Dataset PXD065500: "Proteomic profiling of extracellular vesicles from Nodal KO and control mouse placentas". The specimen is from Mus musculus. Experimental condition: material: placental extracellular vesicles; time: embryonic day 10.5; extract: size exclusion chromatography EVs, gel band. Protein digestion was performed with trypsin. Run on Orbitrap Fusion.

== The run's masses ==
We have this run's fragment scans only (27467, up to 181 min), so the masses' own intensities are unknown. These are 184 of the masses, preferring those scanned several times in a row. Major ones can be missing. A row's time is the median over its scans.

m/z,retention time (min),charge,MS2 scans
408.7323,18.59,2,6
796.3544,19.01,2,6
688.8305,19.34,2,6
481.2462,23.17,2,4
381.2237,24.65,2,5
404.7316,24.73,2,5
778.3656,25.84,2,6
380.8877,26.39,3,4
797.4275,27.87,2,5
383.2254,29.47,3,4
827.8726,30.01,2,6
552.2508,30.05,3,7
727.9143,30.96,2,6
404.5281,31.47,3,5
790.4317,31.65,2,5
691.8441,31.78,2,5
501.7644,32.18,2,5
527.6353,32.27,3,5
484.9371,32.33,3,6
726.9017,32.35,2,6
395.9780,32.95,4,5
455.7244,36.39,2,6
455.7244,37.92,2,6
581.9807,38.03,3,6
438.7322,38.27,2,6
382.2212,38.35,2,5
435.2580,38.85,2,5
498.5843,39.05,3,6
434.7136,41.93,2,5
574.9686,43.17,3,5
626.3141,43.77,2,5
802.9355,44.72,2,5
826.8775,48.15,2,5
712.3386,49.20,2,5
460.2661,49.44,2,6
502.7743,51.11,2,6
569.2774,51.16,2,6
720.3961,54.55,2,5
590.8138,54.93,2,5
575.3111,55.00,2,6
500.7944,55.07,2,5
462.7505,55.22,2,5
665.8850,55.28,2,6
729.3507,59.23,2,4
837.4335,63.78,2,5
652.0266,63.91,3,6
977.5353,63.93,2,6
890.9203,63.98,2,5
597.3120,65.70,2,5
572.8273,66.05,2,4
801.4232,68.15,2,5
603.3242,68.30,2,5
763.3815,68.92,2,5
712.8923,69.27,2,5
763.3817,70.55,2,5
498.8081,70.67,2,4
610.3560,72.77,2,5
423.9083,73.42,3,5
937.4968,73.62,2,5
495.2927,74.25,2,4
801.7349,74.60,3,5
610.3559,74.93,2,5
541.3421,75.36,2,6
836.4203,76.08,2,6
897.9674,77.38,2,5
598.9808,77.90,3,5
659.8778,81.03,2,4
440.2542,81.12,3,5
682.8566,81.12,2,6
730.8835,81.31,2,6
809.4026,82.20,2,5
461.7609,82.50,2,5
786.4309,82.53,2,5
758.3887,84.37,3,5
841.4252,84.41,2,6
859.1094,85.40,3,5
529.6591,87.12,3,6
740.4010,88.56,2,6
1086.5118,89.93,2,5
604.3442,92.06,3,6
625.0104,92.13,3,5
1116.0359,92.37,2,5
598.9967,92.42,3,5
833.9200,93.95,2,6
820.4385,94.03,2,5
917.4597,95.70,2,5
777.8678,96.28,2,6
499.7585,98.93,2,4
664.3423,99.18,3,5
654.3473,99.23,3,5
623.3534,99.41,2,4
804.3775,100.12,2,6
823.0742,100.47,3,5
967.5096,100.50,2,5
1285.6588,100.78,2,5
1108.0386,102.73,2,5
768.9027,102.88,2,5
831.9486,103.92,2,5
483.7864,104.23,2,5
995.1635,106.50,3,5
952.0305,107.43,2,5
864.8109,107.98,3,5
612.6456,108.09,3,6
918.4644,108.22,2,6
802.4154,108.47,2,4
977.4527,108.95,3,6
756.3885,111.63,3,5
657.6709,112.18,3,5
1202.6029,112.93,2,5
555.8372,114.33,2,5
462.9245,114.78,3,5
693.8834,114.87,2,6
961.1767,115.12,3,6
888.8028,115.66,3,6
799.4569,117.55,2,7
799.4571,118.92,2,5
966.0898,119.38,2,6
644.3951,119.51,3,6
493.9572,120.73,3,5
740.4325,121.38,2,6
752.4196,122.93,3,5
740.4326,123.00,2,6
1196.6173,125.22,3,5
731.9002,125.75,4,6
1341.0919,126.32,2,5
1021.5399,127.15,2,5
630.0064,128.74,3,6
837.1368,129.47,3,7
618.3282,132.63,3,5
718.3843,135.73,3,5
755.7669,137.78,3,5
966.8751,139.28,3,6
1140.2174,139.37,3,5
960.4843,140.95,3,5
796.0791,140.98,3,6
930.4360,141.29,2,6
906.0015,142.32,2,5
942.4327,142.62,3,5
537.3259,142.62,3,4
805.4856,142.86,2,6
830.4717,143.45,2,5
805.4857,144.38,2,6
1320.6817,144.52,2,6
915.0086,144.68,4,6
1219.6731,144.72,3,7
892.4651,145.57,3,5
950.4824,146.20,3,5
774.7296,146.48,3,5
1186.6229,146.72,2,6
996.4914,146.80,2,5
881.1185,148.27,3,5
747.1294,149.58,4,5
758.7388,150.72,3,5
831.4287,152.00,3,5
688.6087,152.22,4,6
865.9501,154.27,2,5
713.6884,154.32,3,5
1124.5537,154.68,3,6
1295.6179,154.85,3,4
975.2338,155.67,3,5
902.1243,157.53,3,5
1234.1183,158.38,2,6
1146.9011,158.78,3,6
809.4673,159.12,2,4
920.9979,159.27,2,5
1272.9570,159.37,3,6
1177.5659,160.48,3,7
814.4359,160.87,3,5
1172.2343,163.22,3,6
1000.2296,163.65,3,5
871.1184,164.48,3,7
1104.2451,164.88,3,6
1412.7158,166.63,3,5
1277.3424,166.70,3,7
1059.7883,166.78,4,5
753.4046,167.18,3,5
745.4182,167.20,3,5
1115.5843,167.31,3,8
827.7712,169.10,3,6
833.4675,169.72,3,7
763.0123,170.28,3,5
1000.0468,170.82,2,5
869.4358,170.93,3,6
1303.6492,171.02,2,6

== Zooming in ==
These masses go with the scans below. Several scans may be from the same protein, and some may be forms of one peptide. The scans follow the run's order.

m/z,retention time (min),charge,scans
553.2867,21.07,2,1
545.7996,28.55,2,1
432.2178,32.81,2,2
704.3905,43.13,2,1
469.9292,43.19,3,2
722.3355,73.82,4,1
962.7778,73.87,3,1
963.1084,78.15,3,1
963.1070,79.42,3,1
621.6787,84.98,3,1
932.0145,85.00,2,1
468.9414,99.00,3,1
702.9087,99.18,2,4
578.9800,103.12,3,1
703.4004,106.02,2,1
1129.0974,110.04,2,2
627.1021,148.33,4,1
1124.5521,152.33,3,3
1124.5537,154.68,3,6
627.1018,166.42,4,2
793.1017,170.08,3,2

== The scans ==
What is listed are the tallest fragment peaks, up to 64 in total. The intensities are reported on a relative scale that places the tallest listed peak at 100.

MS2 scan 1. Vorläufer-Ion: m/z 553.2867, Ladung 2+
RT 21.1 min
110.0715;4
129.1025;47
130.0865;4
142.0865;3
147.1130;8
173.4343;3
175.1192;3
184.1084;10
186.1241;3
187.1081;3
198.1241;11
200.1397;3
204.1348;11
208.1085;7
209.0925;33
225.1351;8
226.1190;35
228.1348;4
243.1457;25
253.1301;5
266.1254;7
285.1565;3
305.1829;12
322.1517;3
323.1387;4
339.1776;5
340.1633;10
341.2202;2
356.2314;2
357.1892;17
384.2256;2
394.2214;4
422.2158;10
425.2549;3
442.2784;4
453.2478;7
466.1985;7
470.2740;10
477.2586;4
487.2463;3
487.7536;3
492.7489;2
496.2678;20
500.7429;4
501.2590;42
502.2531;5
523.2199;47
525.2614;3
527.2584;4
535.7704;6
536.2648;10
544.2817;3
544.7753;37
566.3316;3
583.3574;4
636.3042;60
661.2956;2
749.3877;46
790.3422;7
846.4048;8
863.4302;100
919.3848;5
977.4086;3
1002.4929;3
Fragment ions: 147.11 (y1 +K) | 204.13 (y2 +G) | 305.18 (y3 +T) | 466.20 (y4 +C[+58.0055]) | 523.22 (y5 +G) | 636.30 (y6 +L) | 749.39 (y7 +I) | 863.43 (y8 +N) | 496.27 (y9 2+ +K) | 243.15 (b2 +NK) | 357.19 (b3 +N) | 470.27 (b4 +I) | 583.36 (b5 +L) | 129.10 (y1-H2O) | 130.09 (y1-NH3) | 186.12 (y2-H2O) | 187.11 (y2-NH3) | 846.40 (y8-NH3) | 487.75 (y9-NH3 2+) | 225.14 (b2-H2O) | 226.12 (b2-NH3) | 339.18 (b3-H2O) | 340.16 (b3-NH3) | 453.25 (b4-NH3) | 566.33 (b5-NH3) | 442.28 (a4) | 544.28 (parent-H2O 2+) | 544.78 (parent-NH3 2+) | 200.14 (internal NI-CO) | 228.13 (internal NI) | 341.22 (internal NIL) | 356.23 (internal KNI)
Call: NKNILGC[+58.0055]TGK
Match probability: 0.90

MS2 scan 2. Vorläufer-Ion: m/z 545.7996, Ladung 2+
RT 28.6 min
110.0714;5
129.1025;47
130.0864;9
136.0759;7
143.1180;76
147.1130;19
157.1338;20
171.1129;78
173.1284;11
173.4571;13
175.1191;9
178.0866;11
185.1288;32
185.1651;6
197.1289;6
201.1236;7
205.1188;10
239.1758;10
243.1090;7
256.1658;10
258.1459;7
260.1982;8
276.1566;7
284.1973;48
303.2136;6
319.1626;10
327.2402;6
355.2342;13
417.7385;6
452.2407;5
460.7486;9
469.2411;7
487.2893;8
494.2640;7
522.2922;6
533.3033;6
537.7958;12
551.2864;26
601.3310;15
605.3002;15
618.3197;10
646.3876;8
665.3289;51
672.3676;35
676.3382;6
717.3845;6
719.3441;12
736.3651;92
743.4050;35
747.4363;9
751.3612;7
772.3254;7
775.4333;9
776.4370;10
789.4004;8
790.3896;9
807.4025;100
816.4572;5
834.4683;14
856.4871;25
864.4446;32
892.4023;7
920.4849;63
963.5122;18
Fragment ions: 147.11 (y1 +K) | 260.20 (y2 +L) | 494.26 (y4 +SM(ox)) | 551.29 (y5 +G) | 665.33 (y6 +N) | 736.37 (y7 +A) | 807.40 (y8 +A) | 920.48 (y9 +L) | 460.75 (y9 2+) | 171.11 (b2 +AV) | 284.20 (b3 +L) | 355.23 (b4 +A) | 129.10 (y1-H2O) | 130.09 (y1-NH3) | 487.29 (y5-CH4SO) | 601.33 (y6-CH4SO) | 672.37 (y7-CH4SO) | 719.34 (y7-NH3) | 743.41 (y8-CH4SO) | 789.40 (y8-H2O) | 856.49 (y9-CH4SO) | 143.12 (a2) | 327.24 (a4) | 157.13 (internal LA-CO) | 185.13 (internal LA) | 243.11 (internal ANG) | 256.17 (internal LAA)
Call: AVLAANGSM(ox)LK
Match probability: 0.99
Probable second peptide in the scan: KVINDFVEK/2 at m/z 546.31, with 276.16 (y2) | 522.29 (y4) | 717.38 (b6) | 751.36 (y6) | 816.46 (b7) | 864.44 (y7) | 963.51 (y8)

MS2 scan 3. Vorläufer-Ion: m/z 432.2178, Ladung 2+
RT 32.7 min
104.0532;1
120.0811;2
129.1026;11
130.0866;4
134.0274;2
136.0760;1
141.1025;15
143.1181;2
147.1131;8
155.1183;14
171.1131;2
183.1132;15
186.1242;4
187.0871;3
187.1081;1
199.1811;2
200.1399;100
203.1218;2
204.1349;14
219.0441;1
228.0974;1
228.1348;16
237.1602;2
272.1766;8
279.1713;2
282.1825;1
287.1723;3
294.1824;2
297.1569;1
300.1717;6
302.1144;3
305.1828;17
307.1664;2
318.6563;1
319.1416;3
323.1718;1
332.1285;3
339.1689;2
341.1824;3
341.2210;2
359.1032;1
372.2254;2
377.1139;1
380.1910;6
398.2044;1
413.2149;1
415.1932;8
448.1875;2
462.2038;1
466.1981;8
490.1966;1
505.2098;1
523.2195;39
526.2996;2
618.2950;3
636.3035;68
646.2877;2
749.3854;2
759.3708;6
Against scan 1, the neutral mass is about 242.14 Da lighter. Recurring here: that scan's y1, y2, y3, y4, y5, y6 and y7. Shifted by that mass: that scan's b4 to 228.13 (b2 here), b5 to 341.22 (b3 here).
Fragment ions: 147.11 (y1 +K) | 204.13 (y2 +G) | 305.18 (y3 +T) | 466.20 (y4 +C[+58.0055]) | 523.22 (y5 +G) | 636.30 (y6 +L) | 318.66 (y6 2+) | 749.39 (y7 +I) | 228.13 (b2 +NI) | 341.22 (b3 +L) | 129.10 (y1-H2O) | 130.09 (y1-NH3) | 186.12 (y2-H2O) | 187.11 (y2-NH3) | 287.17 (y3-H2O) | 448.19 (y4-H2O) | 505.21 (y5-H2O) | 618.30 (y6-H2O) | 200.14 (a2) | 143.12 (internal LG-CO) | 171.11 (internal LG) | 219.04 (internal GC[+58.0055]) | 332.13 (internal LGC[+58.0055]) | 377.11 (internal GC[+58.0055]TG)
Call: NILGC[+58.0055]TGK
Match probability: 0.90

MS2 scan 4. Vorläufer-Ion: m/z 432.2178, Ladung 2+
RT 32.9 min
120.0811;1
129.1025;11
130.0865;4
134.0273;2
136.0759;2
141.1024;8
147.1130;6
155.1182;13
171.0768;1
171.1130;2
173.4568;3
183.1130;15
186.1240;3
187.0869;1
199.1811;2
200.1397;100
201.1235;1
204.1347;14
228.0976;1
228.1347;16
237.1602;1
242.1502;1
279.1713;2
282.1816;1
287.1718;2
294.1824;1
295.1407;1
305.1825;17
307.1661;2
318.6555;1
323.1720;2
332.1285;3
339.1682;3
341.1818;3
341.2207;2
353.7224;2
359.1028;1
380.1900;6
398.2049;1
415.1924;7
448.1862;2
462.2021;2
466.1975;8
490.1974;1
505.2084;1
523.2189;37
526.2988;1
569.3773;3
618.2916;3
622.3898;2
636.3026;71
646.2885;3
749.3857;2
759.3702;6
The same precursor as scan 3 and at about the same time. Shared peaks include scan 3's y1, y2, y3, y4, y5, y6, y6 2+ and y7.
Fragment ions: 147.11 (y1 +K) | 204.13 (y2 +G) | 305.18 (y3 +T) | 466.20 (y4 +C[+58.0055]) | 523.22 (y5 +G) | 636.30 (y6 +L) | 318.66 (y6 2+) | 749.39 (y7 +I) | 228.13 (b2 +NI) | 341.22 (b3 +L) | 129.10 (y1-H2O) | 130.09 (y1-NH3) | 186.12 (y2-H2O) | 287.17 (y3-H2O) | 448.19 (y4-H2O) | 505.21 (y5-H2O) | 618.29 (y6-H2O) | 200.14 (a2) | 171.11 (internal LG) | 332.13 (internal LGC[+58.0055])
Call: NILGC[+58.0055]TGK
Match probability: 0.90

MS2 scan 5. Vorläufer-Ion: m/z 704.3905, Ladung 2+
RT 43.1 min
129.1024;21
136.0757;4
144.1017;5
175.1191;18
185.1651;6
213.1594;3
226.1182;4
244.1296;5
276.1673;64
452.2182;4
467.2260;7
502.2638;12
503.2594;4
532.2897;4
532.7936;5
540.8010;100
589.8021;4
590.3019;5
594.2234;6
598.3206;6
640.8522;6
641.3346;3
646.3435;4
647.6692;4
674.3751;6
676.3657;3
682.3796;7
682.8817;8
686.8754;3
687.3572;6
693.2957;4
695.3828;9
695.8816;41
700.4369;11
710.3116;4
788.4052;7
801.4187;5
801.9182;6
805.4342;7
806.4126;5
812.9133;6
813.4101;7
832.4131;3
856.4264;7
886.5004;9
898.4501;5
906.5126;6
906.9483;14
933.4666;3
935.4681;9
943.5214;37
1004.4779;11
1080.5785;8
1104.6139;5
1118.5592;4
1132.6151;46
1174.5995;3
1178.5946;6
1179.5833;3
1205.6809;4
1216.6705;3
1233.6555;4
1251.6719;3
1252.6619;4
Fragment ions: 175.12 (y1 +R) | 276.17 (y2 +T) | 502.26 (y4 +PE) | 805.43 (y6 +FR) | 1080.58 (y8 +KF) | 540.80 (y8 2+) | 598.32 (y9 2+ +D) | 213.16 (b2 +VL) | 906.51 (b7) | 1132.62 (b9 +PE) | 1233.66 (b10 +T) | 641.33 (y5-NH3) | 788.41 (y6-NH3) | 935.47 (y7-NH3) | 532.29 (y8-NH3 2+) | 1178.59 (y9-NH3) | 589.80 (y9-NH3 2+) | 646.34 (y10-NH3 2+) | 185.17 (a2) | 1104.61 (a9) | 1205.68 (a10) | 695.38 (parent-H2O 2+) | 695.88 (parent-NH3 2+) | 244.13 (internal DK) | 503.26 (y4 isotope) | 532.79 (y8-NH3 2+ isotope) | 590.30 (y9-NH3 2+ isotope) | 1179.58 (y9-NH3 isotope)
Call: VLDKFFRPETR
Match probability: 0.99

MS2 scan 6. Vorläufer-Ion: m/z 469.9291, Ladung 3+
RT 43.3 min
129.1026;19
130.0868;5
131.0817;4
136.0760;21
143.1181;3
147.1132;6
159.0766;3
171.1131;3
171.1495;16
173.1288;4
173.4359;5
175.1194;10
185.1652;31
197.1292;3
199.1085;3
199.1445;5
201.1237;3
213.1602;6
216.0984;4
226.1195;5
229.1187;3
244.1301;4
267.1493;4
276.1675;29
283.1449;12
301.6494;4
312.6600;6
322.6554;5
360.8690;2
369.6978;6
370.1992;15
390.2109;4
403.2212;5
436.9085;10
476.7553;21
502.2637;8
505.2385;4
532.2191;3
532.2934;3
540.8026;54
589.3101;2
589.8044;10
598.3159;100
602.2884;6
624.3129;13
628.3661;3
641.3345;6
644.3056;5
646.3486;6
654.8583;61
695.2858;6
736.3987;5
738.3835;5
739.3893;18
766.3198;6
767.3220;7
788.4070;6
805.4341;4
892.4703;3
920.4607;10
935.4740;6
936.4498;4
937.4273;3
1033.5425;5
Same neutral mass as scan 5, in a different charge state and at about the same time. The peaks in common include scan 5's b2, y1, y2, y4, y6, y8 2+ and y9 2+.
Fragment ions: 175.12 (y1 +R) | 276.17 (y2 +T) | 502.26 (y4 +PE) | 805.43 (y6 +FR) | 403.22 (y6 2+) | 476.76 (y7 2+ +F) | 540.80 (y8 2+ +K) | 360.87 (y8 3+) | 598.32 (y9 2+ +D) | 654.86 (y10 2+ +L) | 436.91 (y10 3+) | 213.16 (b2 +VL) | 641.33 (y5-NH3) | 788.41 (y6-NH3) | 935.47 (y7-NH3) | 532.29 (y8-NH3 2+) | 589.31 (y9-H2O 2+) | 589.80 (y9-NH3 2+) | 646.35 (y10-NH3 2+) | 185.17 (a2) | 201.12 (internal LD-CO) | 229.12 (internal LD) | 244.13 (internal DK)
Call: VLDKFFRPETR
Match probability: 0.99

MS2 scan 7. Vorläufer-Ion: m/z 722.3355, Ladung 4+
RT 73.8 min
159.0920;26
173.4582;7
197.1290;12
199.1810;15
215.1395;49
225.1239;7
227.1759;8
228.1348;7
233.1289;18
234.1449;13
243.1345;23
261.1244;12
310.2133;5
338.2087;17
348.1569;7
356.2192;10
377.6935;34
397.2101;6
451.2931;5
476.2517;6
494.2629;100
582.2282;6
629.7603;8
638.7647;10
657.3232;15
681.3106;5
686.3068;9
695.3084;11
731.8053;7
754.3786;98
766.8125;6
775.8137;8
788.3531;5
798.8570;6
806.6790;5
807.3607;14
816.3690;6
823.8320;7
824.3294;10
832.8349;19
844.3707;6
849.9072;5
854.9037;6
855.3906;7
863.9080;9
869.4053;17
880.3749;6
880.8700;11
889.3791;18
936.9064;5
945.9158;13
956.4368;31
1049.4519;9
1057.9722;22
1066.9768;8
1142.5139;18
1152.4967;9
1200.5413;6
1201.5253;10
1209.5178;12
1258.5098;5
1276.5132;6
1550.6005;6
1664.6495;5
Fragment ions: 234.14 (y2 +SK) | 397.21 (y3 +Y) | 494.26 (y4 +P) | 657.32 (y5 +Y) | 754.38 (y6 +P) | 377.69 (y6 2+) | 869.41 (y7 +D) | 956.44 (y8 +S) | 1142.51 (y9 +W) | 1152.50 (y19 2+) | 1209.52 (y20 2+ +N) | 806.68 (y20 3+) | 844.37 (y21 3+ +L) | 243.13 (b2 +EI) | 356.22 (b3 +I) | 816.37 (b14 2+) | 1066.98 (b18 2+) | 476.25 (y4-H2O) | 225.12 (b2-H2O) | 338.21 (b3-H2O) | 451.29 (b4-H2O) | 807.36 (b14-H2O 2+) | 863.91 (b15-H2O 2+) | 1057.97 (b18-H2O 2+) | 215.14 (a2) | 199.18 (internal II-CO) | 227.18 (internal II) | 228.13 (internal LN) | 233.13 (internal PY-CO) | 261.12 (internal PY) | 348.16 (internal PYS) | 159.09 (W immonium)
Call: EIILNGNEEEHHESIWSDPYPYSK
Match probability: 0.99

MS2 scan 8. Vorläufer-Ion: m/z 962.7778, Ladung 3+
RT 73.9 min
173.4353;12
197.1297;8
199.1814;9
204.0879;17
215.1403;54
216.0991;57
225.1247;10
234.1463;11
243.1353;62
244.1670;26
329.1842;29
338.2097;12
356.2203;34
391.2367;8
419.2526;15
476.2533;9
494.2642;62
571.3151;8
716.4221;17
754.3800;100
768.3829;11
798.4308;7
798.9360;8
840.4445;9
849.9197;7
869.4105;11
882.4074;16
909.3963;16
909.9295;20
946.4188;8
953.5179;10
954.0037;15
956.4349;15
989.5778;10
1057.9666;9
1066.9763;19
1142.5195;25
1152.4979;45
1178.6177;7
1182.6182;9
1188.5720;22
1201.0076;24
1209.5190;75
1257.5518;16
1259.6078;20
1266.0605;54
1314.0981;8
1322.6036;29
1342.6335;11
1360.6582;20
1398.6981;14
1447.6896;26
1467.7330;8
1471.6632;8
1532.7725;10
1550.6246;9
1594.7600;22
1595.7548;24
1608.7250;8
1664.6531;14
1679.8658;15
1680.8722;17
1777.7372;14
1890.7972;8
The same neutral mass as scan 7, at another charge and at about the same time. The peaks in common include that scan's b18 2+, y2, y4, y7, y8, y9, y19 2+ and y20 2+.
Fragment ions: 234.15 (y2 +SK) | 494.26 (y4 +PY) | 869.41 (y7 +DPY) | 956.43 (y8 +S) | 1142.52 (y9 +W) | 1342.63 (y11 +SI) | 1471.66 (y12 +E) | 1608.73 (y13 +H) | 1152.50 (y19 2+) | 1209.52 (y20 2+ +N) | 1266.06 (y21 2+ +L) | 1322.60 (y22 2+ +I) | 243.14 (b2 +EI) | 356.22 (b3 +I) | 1066.98 (b18 2+) | 476.25 (y4-H2O) | 1201.01 (y20-NH3 2+) | 1257.55 (y21-NH3 2+) | 1314.10 (y22-NH3 2+) | 225.12 (b2-H2O) | 338.21 (b3-H2O) | 1057.97 (b18-H2O 2+) | 215.14 (a2)
Call: EIILNGNEEEHHESIWSDPYPYSK
Match probability: 0.99
Probable second peptide in the scan: VIDKDGIHNLENIAFPK/2 at m/z 962.02, with 244.17 (y2) | 391.24 (y3) | 571.32 (b5) | 1182.62 (y10) | 1679.87 (b15)

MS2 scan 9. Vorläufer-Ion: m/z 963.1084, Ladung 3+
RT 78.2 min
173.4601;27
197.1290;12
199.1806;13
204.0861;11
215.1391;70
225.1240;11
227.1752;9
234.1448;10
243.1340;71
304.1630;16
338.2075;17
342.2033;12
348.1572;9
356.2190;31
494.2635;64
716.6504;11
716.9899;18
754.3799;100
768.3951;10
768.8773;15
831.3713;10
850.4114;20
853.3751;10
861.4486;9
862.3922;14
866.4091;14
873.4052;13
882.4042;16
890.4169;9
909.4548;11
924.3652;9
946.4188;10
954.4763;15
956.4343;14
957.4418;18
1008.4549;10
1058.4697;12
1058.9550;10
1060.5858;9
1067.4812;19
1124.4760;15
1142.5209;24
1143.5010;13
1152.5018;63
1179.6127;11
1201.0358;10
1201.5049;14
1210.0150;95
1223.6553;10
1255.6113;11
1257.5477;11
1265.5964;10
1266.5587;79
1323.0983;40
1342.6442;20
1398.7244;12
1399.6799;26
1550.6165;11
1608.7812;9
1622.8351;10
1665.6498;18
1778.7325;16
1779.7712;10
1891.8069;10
Against scan 7, this peptide measures about 0.99 Da heavier. The peaks in common include that scan's b2, b3, y2, y4, y6, y8 and y19 2+. Moved by the same mass, divided by the ion's charge: that scan's b18 2+ to 1067.48, y20 2+ to 1210.02.
Fragment ions: 234.14 (y2 +SK) | 494.26 (y4 +PY) | 754.38 (y6 +PY) | 956.43 (y8 +SD) | 1255.61 (y10 +IW) | 1342.64 (y11 +S) | 1152.50 (y19 2+) | 1210.02 (y20 2+ +N(deam)) | 1266.56 (y21 2+ +L) | 1323.10 (y22 2+ +I) | 882.40 (y22 3+) | 243.13 (b2 +EI) | 356.22 (b3 +I) | 1142.52 (b10) | 873.41 (b15 2+) | 1067.48 (b18 2+ +WSD) | 1143.50 (y19-H2O 2+) | 1201.50 (y20-NH3 2+) | 1257.55 (y21-H2O 2+) | 225.12 (b2-H2O) | 338.21 (b3-H2O) | 1058.47 (b18-H2O 2+) | 1058.96 (b18-NH3 2+) | 215.14 (a2) | 957.44 (parent-NH3 3+) | 199.18 (internal II-CO) | 227.18 (internal II) | 342.20 (internal ILN(deam)) | 348.16 (internal PYS)
Call: EIILN(deam)GNEEEHHESIWSDPYPYSK
Match probability: 0.95

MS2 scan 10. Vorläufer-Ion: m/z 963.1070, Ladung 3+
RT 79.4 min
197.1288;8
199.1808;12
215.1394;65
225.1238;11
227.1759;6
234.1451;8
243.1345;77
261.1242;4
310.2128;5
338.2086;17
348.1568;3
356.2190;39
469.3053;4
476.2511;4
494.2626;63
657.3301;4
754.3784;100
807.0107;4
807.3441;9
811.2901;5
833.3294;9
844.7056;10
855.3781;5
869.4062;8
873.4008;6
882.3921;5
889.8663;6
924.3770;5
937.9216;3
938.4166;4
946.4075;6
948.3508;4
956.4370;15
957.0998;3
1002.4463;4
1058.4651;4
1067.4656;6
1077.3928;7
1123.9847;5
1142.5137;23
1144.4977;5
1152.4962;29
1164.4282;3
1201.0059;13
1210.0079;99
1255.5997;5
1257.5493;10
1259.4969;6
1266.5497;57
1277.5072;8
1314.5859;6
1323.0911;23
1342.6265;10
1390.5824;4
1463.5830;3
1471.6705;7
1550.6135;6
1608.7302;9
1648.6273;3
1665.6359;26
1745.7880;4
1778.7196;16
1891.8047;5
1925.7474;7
The same precursor as scan 9. The peaks in common include scan 9's y8, y10, y11, y19 2+, y20 2+, y21 2+, y22 2+ and y22 3+.
Fragment ions: 234.15 (y2 +SK) | 494.26 (y4 +PY) | 657.33 (y5 +Y) | 754.38 (y6 +P) | 869.41 (y7 +D) | 956.44 (y8 +S) | 1255.60 (y10 +IW) | 1342.63 (y11 +S) | 1471.67 (y12 +E) | 1608.73 (y13 +H) | 937.92 (y15 2+ +EH) | 1002.45 (y16 2+ +E) | 1123.98 (y18 2+ +NE) | 1152.50 (y19 2+ +G) | 1210.01 (y20 2+ +N(deam)) | 1266.55 (y21 2+ +L) | 844.71 (y21 3+) | 1323.09 (y22 2+ +I) | 882.39 (y22 3+) | 243.13 (b2 +EI) | 356.22 (b3 +I) | 469.31 (b4 +L) | 1142.51 (b10) | 1745.79 (b15) | 873.40 (b15 2+) | 1067.47 (b18 2+ +WSD) | 476.25 (y4-H2O) | 938.42 (y8-H2O) | 1201.01 (y20-H2O 2+) | 1257.55 (y21-H2O 2+) | 1314.59 (y22-NH3 2+) | 225.12 (b2-H2O) | 338.21 (b3-H2O) | 1058.47 (b18-H2O 2+) | 215.14 (a2) | 957.10 (parent-H2O 3+) | 199.18 (internal II-CO) | 227.18 (internal II) | 261.12 (internal PY) | 348.16 (internal PYS)
Call: EIILN(deam)GNEEEHHESIWSDPYPYSK
Match probability: 0.99

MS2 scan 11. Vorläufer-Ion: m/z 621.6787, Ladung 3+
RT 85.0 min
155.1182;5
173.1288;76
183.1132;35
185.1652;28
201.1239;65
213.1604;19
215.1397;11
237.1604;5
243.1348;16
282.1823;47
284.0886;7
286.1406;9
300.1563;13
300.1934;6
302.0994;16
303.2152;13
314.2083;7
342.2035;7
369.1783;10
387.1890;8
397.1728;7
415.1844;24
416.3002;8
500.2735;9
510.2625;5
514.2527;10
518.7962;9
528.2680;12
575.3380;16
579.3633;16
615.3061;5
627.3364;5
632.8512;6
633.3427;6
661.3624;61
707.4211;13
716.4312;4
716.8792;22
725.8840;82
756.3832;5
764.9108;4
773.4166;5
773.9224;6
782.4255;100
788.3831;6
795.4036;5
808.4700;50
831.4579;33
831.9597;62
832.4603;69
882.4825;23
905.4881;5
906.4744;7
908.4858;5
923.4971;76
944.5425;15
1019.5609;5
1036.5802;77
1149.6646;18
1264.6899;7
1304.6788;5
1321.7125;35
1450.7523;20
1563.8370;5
Fragment ions: 303.22 (y2 +RK) | 416.30 (y3 +L) | 579.36 (y4 +Y) | 707.42 (y5 +Q) | 808.47 (y6 +T) | 923.50 (y7 +D) | 1036.58 (y8 +L) | 518.80 (y8 2+) | 1149.66 (y9 +I) | 575.34 (y9 2+) | 1264.69 (y10 +D) | 632.85 (y10 2+) | 1321.71 (y11 +G) | 661.36 (y11 2+) | 1450.75 (y12 +E) | 725.88 (y12 2+) | 1563.84 (y13 +L) | 782.43 (y13 2+) | 831.96 (y14 2+ +V) | 882.48 (y15 2+ +T) | 201.12 (b2 +VT) | 300.19 (b3 +V) | 905.49 (y7-H2O) | 906.47 (y7-NH3) | 1019.56 (y8-NH3) | 1304.68 (y11-NH3) | 716.88 (y12-H2O 2+) | 773.42 (y13-H2O 2+) | 183.11 (b2-H2O) | 282.18 (b3-H2O) | 173.13 (a2) | 185.17 (internal VL-CO) | 213.16 (internal VL) | 215.14 (internal LE-CO) | 243.13 (internal LE) | 284.09 (internal EGD-H2O) | 286.14 (internal GDI) | 300.16 (internal LEG) | 302.10 (internal EGD) | 314.21 (internal TVL) | 342.20 (internal VLE) | 415.18 (internal LEGD) | 633.34 (y10 2+ isotope) | 773.92 (y13-H2O 2+ isotope) | 832.46 (y14 2+ isotope)
Call: VTVLEGDILDTQYLRK
Match probability: 0.99

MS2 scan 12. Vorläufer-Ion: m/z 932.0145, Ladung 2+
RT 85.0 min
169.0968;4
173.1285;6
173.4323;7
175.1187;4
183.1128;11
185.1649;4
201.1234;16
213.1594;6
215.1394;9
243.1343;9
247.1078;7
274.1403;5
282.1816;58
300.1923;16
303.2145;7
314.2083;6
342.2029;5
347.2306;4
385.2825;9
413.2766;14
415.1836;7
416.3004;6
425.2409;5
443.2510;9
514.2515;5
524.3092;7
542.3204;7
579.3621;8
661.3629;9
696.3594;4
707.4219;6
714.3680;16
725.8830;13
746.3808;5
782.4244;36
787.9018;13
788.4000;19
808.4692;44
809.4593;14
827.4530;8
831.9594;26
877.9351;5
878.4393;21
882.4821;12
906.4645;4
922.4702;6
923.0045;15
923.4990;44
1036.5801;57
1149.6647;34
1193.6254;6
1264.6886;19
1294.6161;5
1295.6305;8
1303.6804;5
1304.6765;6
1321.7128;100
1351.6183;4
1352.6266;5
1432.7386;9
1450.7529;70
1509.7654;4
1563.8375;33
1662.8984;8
The same neutral mass as scan 11, at another charge and at about the same time. Shared peaks include scan 11's y11, y11 2+, y12, y12 2+, y13, y13 2+, y14 2+ and y15 2+.
Fragment ions: 303.21 (y2 +RK) | 416.30 (y3 +L) | 579.36 (y4 +Y) | 707.42 (y5 +Q) | 808.47 (y6 +T) | 923.50 (y7 +D) | 1036.58 (y8 +L) | 1149.66 (y9 +I) | 1264.69 (y10 +D) | 1321.71 (y11 +G) | 661.36 (y11 2+) | 1450.75 (y12 +E) | 725.88 (y12 2+) | 1563.84 (y13 +L) | 782.42 (y13 2+) | 1662.90 (y14 +V) | 831.96 (y14 2+) | 882.48 (y15 2+ +T) | 201.12 (b2 +VT) | 300.19 (b3 +V) | 413.28 (b4 +L) | 542.32 (b5 +E) | 714.37 (b7 +GD) | 827.45 (b8 +I) | 906.46 (y7-NH3) | 1304.68 (y11-NH3) | 1432.74 (y12-H2O) | 183.11 (b2-H2O) | 282.18 (b3-H2O) | 524.31 (b5-H2O) | 696.36 (b7-H2O) | 173.13 (a2) | 385.28 (a4) | 923.00 (parent-H2O 2+) | 185.16 (internal VL-CO) | 213.16 (internal VL) | 215.14 (internal LE-CO) | 243.13 (internal LE) | 314.21 (internal TVL) | 342.20 (internal VLE) | 415.18 (internal LEGD) | 443.25 (internal TVLE) | 809.46 (y6 isotope)
Call: VTVLEGDILDTQYLRK
Match probability: 0.99

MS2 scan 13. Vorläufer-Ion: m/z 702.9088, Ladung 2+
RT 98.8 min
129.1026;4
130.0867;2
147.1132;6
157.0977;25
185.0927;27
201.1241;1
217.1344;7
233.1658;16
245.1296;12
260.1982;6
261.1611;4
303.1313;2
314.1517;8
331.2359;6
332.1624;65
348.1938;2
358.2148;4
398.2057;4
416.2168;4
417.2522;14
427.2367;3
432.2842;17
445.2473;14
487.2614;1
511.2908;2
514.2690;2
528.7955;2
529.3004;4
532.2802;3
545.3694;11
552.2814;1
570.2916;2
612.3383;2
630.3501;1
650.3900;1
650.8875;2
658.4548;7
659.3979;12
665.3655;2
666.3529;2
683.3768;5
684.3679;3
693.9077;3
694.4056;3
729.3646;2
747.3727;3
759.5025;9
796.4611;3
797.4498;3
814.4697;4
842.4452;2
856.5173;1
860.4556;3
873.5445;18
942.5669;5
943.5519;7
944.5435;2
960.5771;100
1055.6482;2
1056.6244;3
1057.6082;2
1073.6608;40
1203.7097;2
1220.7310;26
Fragment ions: 147.11 (y1 +K) | 260.20 (y2 +L) | 331.24 (y3 +A) | 432.28 (y4 +T) | 545.37 (y5 +I) | 658.45 (y6 +I) | 759.50 (y7 +T) | 873.54 (y8 +N) | 960.58 (y9 +S) | 1073.66 (y10 +I) | 1220.73 (y11 +F) | 659.40 (y12 2+ +P) | 185.09 (b2 +SP) | 332.16 (b3 +F) | 445.25 (b4 +I) | 532.28 (b5 +S) | 747.37 (b7 +NT) | 860.46 (b8 +I) | 129.10 (y1-H2O) | 130.09 (y1-NH3) | 856.52 (y8-NH3) | 942.57 (y9-H2O) | 943.55 (y9-NH3) | 1055.65 (y10-H2O) | 1203.71 (y11-NH3) | 650.39 (y12-H2O 2+) | 650.89 (y12-NH3 2+) | 314.15 (b3-H2O) | 427.24 (b4-H2O) | 514.27 (b5-H2O) | 729.36 (b7-H2O) | 842.45 (b8-H2O) | 157.10 (a2) | 417.25 (a4) | 693.91 (parent-H2O 2+) | 694.41 (parent-NH3 2+) | 201.12 (internal IS) | 217.13 (internal PF-CO) | 233.17 (internal FI-CO) | 245.13 (internal PF) | 261.16 (internal FI) | 303.13 (internal SNT) | 348.19 (internal FIS) | 358.21 (internal PFI) | 416.22 (internal ISNT) | 944.54 (y9-NH3 isotope)
Call: SPFISNTIITALK
Match probability: 0.99

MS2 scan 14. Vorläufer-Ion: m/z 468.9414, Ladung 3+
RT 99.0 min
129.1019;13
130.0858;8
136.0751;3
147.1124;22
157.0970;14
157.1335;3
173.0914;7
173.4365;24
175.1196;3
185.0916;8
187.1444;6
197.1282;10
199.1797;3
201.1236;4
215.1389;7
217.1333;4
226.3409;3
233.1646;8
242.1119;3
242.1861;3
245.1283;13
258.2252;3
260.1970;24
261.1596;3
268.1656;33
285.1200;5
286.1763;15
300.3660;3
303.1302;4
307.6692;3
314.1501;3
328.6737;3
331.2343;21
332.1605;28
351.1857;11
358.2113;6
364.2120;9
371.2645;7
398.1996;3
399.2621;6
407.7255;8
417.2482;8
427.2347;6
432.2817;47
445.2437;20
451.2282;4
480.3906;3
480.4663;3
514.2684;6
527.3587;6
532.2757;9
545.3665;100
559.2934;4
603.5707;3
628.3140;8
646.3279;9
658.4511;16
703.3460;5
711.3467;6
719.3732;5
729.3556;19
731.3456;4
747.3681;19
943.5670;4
Same neutral mass as scan 13, at another charge and at about the same time. Shared peaks include that scan's b5, b7, y1, y2, y3, y4, y5 and y6.
Fragment ions: 147.11 (y1 +K) | 260.20 (y2 +L) | 331.23 (y3 +A) | 432.28 (y4 +T) | 545.37 (y5 +I) | 658.45 (y6 +I) | 185.09 (b2 +SP) | 332.16 (b3 +F) | 445.24 (b4 +I) | 532.28 (b5 +S) | 747.37 (b7 +NT) | 129.10 (y1-H2O) | 130.09 (y1-NH3) | 242.19 (y2-H2O) | 527.36 (y5-H2O) | 314.15 (b3-H2O) | 427.23 (b4-H2O) | 514.27 (b5-H2O) | 628.31 (b6-H2O) | 729.36 (b7-H2O) | 157.10 (a2) | 417.25 (a4) | 719.37 (a7) | 173.09 (internal TA) | 187.14 (internal TI-CO) | 197.13 (internal TI-H2O) | 201.12 (internal IS) | 215.14 (internal TI) | 217.13 (internal PF-CO) | 233.16 (internal FI-CO) | 245.13 (internal PF) | 261.16 (internal FI) | 268.17 (internal ITA-H2O) | 285.12 (internal SNT-H2O) | 286.18 (internal ITA) | 303.13 (internal SNT) | 358.21 (internal PFI) | 399.26 (internal IITA) | 559.29 (internal PFISN)
Call: SPFISNTIITALK
Match probability: 0.99

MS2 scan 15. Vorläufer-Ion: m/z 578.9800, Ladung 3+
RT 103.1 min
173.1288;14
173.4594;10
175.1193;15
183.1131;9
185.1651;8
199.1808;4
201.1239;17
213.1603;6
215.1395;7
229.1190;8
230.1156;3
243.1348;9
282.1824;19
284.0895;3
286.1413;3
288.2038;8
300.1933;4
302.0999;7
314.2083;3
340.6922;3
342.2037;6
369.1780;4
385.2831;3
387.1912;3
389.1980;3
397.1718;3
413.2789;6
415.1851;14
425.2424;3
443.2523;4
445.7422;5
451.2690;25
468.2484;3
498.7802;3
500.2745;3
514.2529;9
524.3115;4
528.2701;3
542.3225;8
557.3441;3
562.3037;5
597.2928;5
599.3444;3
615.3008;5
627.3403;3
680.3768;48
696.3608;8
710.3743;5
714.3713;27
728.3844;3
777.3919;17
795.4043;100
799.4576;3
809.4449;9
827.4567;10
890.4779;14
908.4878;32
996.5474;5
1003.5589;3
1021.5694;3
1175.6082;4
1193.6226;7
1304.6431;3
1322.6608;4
Compared with scan 11, the neutral mass is about 128.10 Da lighter. The peaks in common include that scan's b2 and b3. Shifted by that mass: scan 11's y2 to 175.12 (y1 here), y3 to 288.20 (y2 here), y4 to 451.27 (y3 here), y6 to 680.38 (y5 here), y7 to 795.40 (y6 here).
Fragment ions: 175.12 (y1 +R) | 288.20 (y2 +L) | 451.27 (y3 +Y) | 680.38 (y5 +TQ) | 340.69 (y5 2+) | 795.40 (y6 +D) | 908.49 (y7 +L) | 1021.57 (y8 +I) | 1193.62 (y10 +GD) | 1322.66 (y11 +E) | 201.12 (b2 +VT) | 300.19 (b3 +V) | 413.28 (b4 +L) | 542.32 (b5 +E) | 599.34 (b6 +G) | 714.37 (b7 +D) | 827.46 (b8 +I) | 562.30 (y4-NH3) | 777.39 (y6-H2O) | 389.20 (y6-H2O 2+) | 890.48 (y7-H2O) | 445.74 (y7-H2O 2+) | 1003.56 (y8-H2O) | 1175.61 (y10-H2O) | 1304.64 (y11-H2O) | 183.11 (b2-H2O) | 282.18 (b3-H2O) | 524.31 (b5-H2O) | 696.36 (b7-H2O) | 809.44 (b8-H2O) | 173.13 (a2) | 385.28 (a4) | 799.46 (a8) | 185.17 (internal VL-CO) | 213.16 (internal VL) | 215.14 (internal LE-CO) | 229.12 (internal DI) | 230.12 (internal TQ) | 243.13 (internal LE) | 284.09 (internal EGD-H2O) | 286.14 (internal GDI) | 302.10 (internal EGD) | 314.21 (internal TVL) | 342.20 (internal VLE) | 415.19 (internal LEGD) | 443.25 (internal TVLE)
Call: VTVLEGDILDTQYLR
Match probability: 0.99

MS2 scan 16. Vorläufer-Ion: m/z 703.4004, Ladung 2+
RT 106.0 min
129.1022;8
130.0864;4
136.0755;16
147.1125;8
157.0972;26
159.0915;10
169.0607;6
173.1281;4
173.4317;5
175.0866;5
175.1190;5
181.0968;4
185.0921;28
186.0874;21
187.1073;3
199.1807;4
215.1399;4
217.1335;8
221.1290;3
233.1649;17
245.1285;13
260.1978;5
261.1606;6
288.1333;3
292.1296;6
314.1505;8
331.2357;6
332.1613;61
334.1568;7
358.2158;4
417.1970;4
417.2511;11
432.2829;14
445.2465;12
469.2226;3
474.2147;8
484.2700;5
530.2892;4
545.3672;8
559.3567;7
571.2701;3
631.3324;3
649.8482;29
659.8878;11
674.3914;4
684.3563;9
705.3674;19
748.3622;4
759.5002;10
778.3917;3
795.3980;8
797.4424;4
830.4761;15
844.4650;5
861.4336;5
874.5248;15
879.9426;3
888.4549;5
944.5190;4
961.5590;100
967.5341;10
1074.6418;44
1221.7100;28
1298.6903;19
Relative to scan 13, the neutral mass is about 0.98 Da heavier. Shared peaks include that scan's b3, b4, y1, y2, y3, y4, y5 and y7. Shifted by that mass: that scan's b7 to 748.36, b8 to 861.43, y8 to 874.52, y9 to 961.56, y10 to 1074.64.
Fragment ions: 147.11 (y1 +K) | 260.20 (y2 +L) | 331.24 (y3 +A) | 432.28 (y4 +T) | 545.37 (y5 +I) | 759.50 (y7 +TI) | 874.52 (y8 +N(deam)) | 961.56 (y9 +S) | 1074.64 (y10 +I) | 1221.71 (y11 +F) | 659.89 (y12 2+ +P) | 185.09 (b2 +SP) | 332.16 (b3 +F) | 445.25 (b4 +I) | 748.36 (b7 +SN(deam)T) | 861.43 (b8 +I) | 129.10 (y1-H2O) | 130.09 (y1-NH3) | 314.15 (b3-H2O) | 157.10 (a2) | 417.25 (a4) | 215.14 (internal TI) | 217.13 (internal PF-CO) | 233.16 (internal FI-CO) | 245.13 (internal PF) | 261.16 (internal FI) | 358.22 (internal PFI) | 417.20 (internal ISN(deam)T)
Call: SPFISN(deam)TIITALK
Match probability: 0.99

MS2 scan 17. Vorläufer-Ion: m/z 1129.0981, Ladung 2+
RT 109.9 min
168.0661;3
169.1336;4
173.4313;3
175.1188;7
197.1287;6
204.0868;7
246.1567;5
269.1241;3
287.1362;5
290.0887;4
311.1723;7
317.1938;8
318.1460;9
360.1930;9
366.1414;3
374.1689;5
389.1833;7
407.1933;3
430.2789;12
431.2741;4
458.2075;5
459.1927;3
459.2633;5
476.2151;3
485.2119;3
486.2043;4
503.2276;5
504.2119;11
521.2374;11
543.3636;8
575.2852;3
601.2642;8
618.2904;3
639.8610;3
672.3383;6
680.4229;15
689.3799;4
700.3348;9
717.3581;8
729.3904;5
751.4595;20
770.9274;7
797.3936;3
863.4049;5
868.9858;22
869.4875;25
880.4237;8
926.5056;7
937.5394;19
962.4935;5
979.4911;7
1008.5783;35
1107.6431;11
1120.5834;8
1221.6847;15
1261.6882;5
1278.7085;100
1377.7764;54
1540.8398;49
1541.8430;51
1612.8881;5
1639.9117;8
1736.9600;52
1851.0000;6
Fragment ions: 175.12 (y1 +R) | 246.16 (y2 +A) | 317.19 (y3 +A) | 430.28 (y4 +L) | 543.36 (y5 +I) | 680.42 (y6 +H) | 751.46 (y7 +A) | 937.54 (y8 +W) | 1008.58 (y9 +A) | 1107.64 (y10 +V) | 1221.68 (y11 +N) | 1278.71 (y12 +G) | 639.86 (y12 2+) | 1377.78 (y13 +V) | 1540.84 (y14 +Y) | 770.93 (y14 2+) | 1639.91 (y15 +V) | 1736.96 (y16 +P) | 868.99 (y16 2+) | 1851.00 (y17 +N) | 407.19 (b4) | 521.24 (b5 +N) | 618.29 (b6 +P) | 717.36 (b7 +V) | 880.42 (b8 +Y) | 979.49 (b9 +V) | 1261.69 (y12-NH3) | 318.15 (b3-H2O) | 389.18 (b4-H2O) | 503.23 (b5-H2O) | 504.21 (b5-NH3) | 601.26 (b6-NH3) | 700.33 (b7-NH3) | 1120.58 (parent-NH3 2+) | 169.13 (internal PV-CO) | 197.13 (internal PV) | 269.12 (internal TAN-H2O) | 287.14 (internal TAN) | 311.17 (internal NPV) | 360.19 (internal PVY) | 374.17 (internal STAN) | 459.26 (internal PVYV) | 869.49 (y16 2+ isotope) | 1541.84 (y14 isotope)
Call: FSTANPVYVGNVAWAHILAAR
Match probability: 0.99

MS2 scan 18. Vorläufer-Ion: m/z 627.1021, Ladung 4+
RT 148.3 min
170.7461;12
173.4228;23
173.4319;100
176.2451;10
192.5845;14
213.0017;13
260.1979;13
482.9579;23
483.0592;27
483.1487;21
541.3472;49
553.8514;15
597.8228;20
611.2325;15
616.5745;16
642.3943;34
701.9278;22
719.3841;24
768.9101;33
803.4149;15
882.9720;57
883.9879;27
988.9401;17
Fragment ions: 541.35 (y5) | 642.39 (y6 +T) | 597.82 (b11 2+) | 719.38 (b14 2+ +TAA) | 768.91 (b15 2+ +V) | 882.97 (b17 2+ +ID)
Call: KAC[+58.0055]QGISVVIHTAAVIDVTGVIPR
Match probability: 0.90

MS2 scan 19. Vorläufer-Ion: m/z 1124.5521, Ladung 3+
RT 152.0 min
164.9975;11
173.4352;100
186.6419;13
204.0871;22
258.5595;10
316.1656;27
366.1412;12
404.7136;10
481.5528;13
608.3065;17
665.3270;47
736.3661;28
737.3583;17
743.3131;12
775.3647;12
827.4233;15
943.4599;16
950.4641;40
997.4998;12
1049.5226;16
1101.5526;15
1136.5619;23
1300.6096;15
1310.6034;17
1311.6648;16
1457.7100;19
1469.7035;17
Fragment ions: 608.31 (y5) | 665.33 (y6 +G) | 736.37 (y7 +A) | 950.46 (y9 +DV) | 1049.52 (y10 +V) | 1136.56 (y11 +S) | 1310.60 (y13 +SS) | 1457.71 (y14 +F) | 943.46 (y18 2+) | 827.42 (b8) | 1101.55 (b10 +C[+58.0055]I) | 1300.61 (b12 +QA) | 1469.70 (b14-NH3) | 316.17 (internal PAF) | 737.36 (y7 isotope)
Call: GTQNLLEAC[+58.0055]IQASVPAFIFSSSVDVAGPNSYK
Match probability: 0.90

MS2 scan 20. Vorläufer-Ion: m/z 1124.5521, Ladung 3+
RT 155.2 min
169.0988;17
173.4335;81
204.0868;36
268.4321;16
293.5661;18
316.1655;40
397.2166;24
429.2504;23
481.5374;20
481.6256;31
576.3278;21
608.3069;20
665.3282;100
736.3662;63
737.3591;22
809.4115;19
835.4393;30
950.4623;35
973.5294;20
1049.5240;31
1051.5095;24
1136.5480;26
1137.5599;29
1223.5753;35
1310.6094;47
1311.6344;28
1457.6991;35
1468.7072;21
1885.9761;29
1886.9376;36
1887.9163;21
Same precursor as scan 19, but 3 min later. Recurring here: that scan's y5, y6, y7, y9, y10, y11, y13 and y14.
Fragment ions: 397.22 (y3 +SYK) | 608.31 (y5 +PN) | 665.33 (y6 +G) | 736.37 (y7 +A) | 835.44 (y8 +V) | 950.46 (y9 +D) | 1049.52 (y10 +V) | 1136.55 (y11 +S) | 1223.58 (y12 +S) | 1310.61 (y13 +S) | 1457.70 (y14 +F) | 1885.98 (y18) | 809.41 (b8-H2O) | 1468.71 (b14-H2O) | 169.10 (internal PA) | 316.17 (internal PAF) | 429.25 (internal PAFI) | 576.33 (internal PAFIF) | 737.36 (y7 isotope) | 1137.56 (y11 isotope) | 1311.63 (y13 isotope)
Call: GTQNLLEAC[+58.0055]IQASVPAFIFSSSVDVAGPNSYK
Match probability: 0.90

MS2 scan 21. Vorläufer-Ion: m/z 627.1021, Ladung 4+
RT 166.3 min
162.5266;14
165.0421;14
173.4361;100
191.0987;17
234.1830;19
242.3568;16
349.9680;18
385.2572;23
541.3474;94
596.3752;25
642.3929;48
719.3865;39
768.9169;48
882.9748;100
The same precursor as scan 18, but 18 min later. The peaks in common include scan 18's b14 2+, b15 2+, b17 2+, y5 and y6.
Fragment ions: 385.26 (y3 +IPR) | 541.35 (y5 +GV) | 642.39 (y6 +T) | 719.39 (b14 2+) | 768.92 (b15 2+ +V) | 882.97 (b17 2+ +ID)
Call: KAC[+58.0055]QGISVVIHTAAVIDVTGVIPR
Match probability: 0.90

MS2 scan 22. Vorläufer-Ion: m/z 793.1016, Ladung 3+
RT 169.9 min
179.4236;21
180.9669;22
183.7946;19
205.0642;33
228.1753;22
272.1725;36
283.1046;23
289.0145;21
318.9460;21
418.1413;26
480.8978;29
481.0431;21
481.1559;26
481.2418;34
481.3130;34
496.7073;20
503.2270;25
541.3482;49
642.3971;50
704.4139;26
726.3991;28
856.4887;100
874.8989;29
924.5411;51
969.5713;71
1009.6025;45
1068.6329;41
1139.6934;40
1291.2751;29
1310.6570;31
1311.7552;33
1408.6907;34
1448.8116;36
Fragment ions: 272.17 (y2 +PR) | 541.35 (y5 +GVI) | 642.40 (y6 +T) | 856.49 (y8 +DV) | 969.57 (y9 +I) | 1068.63 (y10 +V) | 1139.69 (y11 +A) | 1311.76 (y13 +TA) | 1448.81 (y14 +H) | 418.14 (b4) | 1408.69 (b14) | 205.06 (a2)
Call: AC[+58.0055]QGISVVIHTAAVIDVTGVIPR
Match probability: 0.90

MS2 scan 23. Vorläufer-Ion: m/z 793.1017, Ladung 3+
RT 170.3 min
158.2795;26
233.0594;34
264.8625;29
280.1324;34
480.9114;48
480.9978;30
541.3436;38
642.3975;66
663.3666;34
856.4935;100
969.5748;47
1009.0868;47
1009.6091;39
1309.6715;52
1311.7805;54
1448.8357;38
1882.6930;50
The same precursor as scan 22 and at about the same time. The peaks in common include that scan's y5, y6, y8, y9, y13 and y14.
Fragment ions: 541.34 (y5) | 642.40 (y6 +T) | 856.49 (y8 +DV) | 969.57 (y9 +I) | 1311.78 (y13) | 1448.84 (y14 +H) | 1009.09 (y20 2+) | 233.06 (b2 +AC[+58.0055]) | 1309.67 (b13)
Call: AC[+58.0055]QGISVVIHTAAVIDVTGVIPR
Match probability: 0.90

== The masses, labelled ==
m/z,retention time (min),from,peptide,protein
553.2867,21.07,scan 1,NKNILGC[+58.0055]TGK,Hsd3b6
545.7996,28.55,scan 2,AVLAANGSM(ox)LK,Hsd3b6 (or a close relative)
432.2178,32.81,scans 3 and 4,NILGC[+58.0055]TGK,Hsd3b6
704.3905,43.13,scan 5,VLDKFFRPETR,Hsd3b6
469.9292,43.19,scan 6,VLDKFFRPETR,Hsd3b6
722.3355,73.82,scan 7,EIILNGNEEEHHESIWSDPYPYSK,Hsd3b6
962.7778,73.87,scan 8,EIILNGNEEEHHESIWSDPYPYSK,Hsd3b6
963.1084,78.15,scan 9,EIILN(deam)GNEEEHHESIWSDPYPYSK,Hsd3b6
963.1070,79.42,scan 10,EIILN(deam)GNEEEHHESIWSDPYPYSK,Hsd3b6
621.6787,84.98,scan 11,VTVLEGDILDTQYLRK,Hsd3b6
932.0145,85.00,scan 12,VTVLEGDILDTQYLRK,Hsd3b6
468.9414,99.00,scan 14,SPFISNTIITALK,Hsd3b6
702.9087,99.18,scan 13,SPFISNTIITALK,Hsd3b6
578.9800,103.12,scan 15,VTVLEGDILDTQYLR,Hsd3b6 (or a close relative)
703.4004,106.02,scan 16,SPFISN(deam)TIITALK,Hsd3b6
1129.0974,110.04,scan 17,FSTANPVYVGNVAWAHILAAR,Hsd3b6 (or a close relative)
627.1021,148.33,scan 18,KAC[+58.0055]QGISVVIHTAAVIDVTGVIPR,Hsd3b6
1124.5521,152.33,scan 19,GTQNLLEAC[+58.0055]IQASVPAFIFSSSVDVAGPNSYK,Hsd3b6 (or a close relative)
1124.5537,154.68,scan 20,GTQNLLEAC[+58.0055]IQASVPAFIFSSSVDVAGPNSYK,Hsd3b6 (or a close relative)
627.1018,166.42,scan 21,KAC[+58.0055]QGISVVIHTAAVIDVTGVIPR,Hsd3b6
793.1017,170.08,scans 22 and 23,AC[+58.0055]QGISVVIHTAAVIDVTGVIPR,Hsd3b6 (or a close relative)

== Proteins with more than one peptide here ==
- Scans 1, 2, 3, 4, 5, 6, 7, 8, 9, 10, 11, 12, 13, 14, 15, 16, 17, 18, 19, 20, 21, 22 and 23: 12 peptides of 3 beta-hydroxysteroid dehydrogenase/Delta 5-->4-isomerase type 6 (Hsd3b6, O35469). These scans cover residues 34-44, 56-94, 104-159, 165-175 and 195-238 of its 373 residues. 5 of the peptides could also come from a close relative.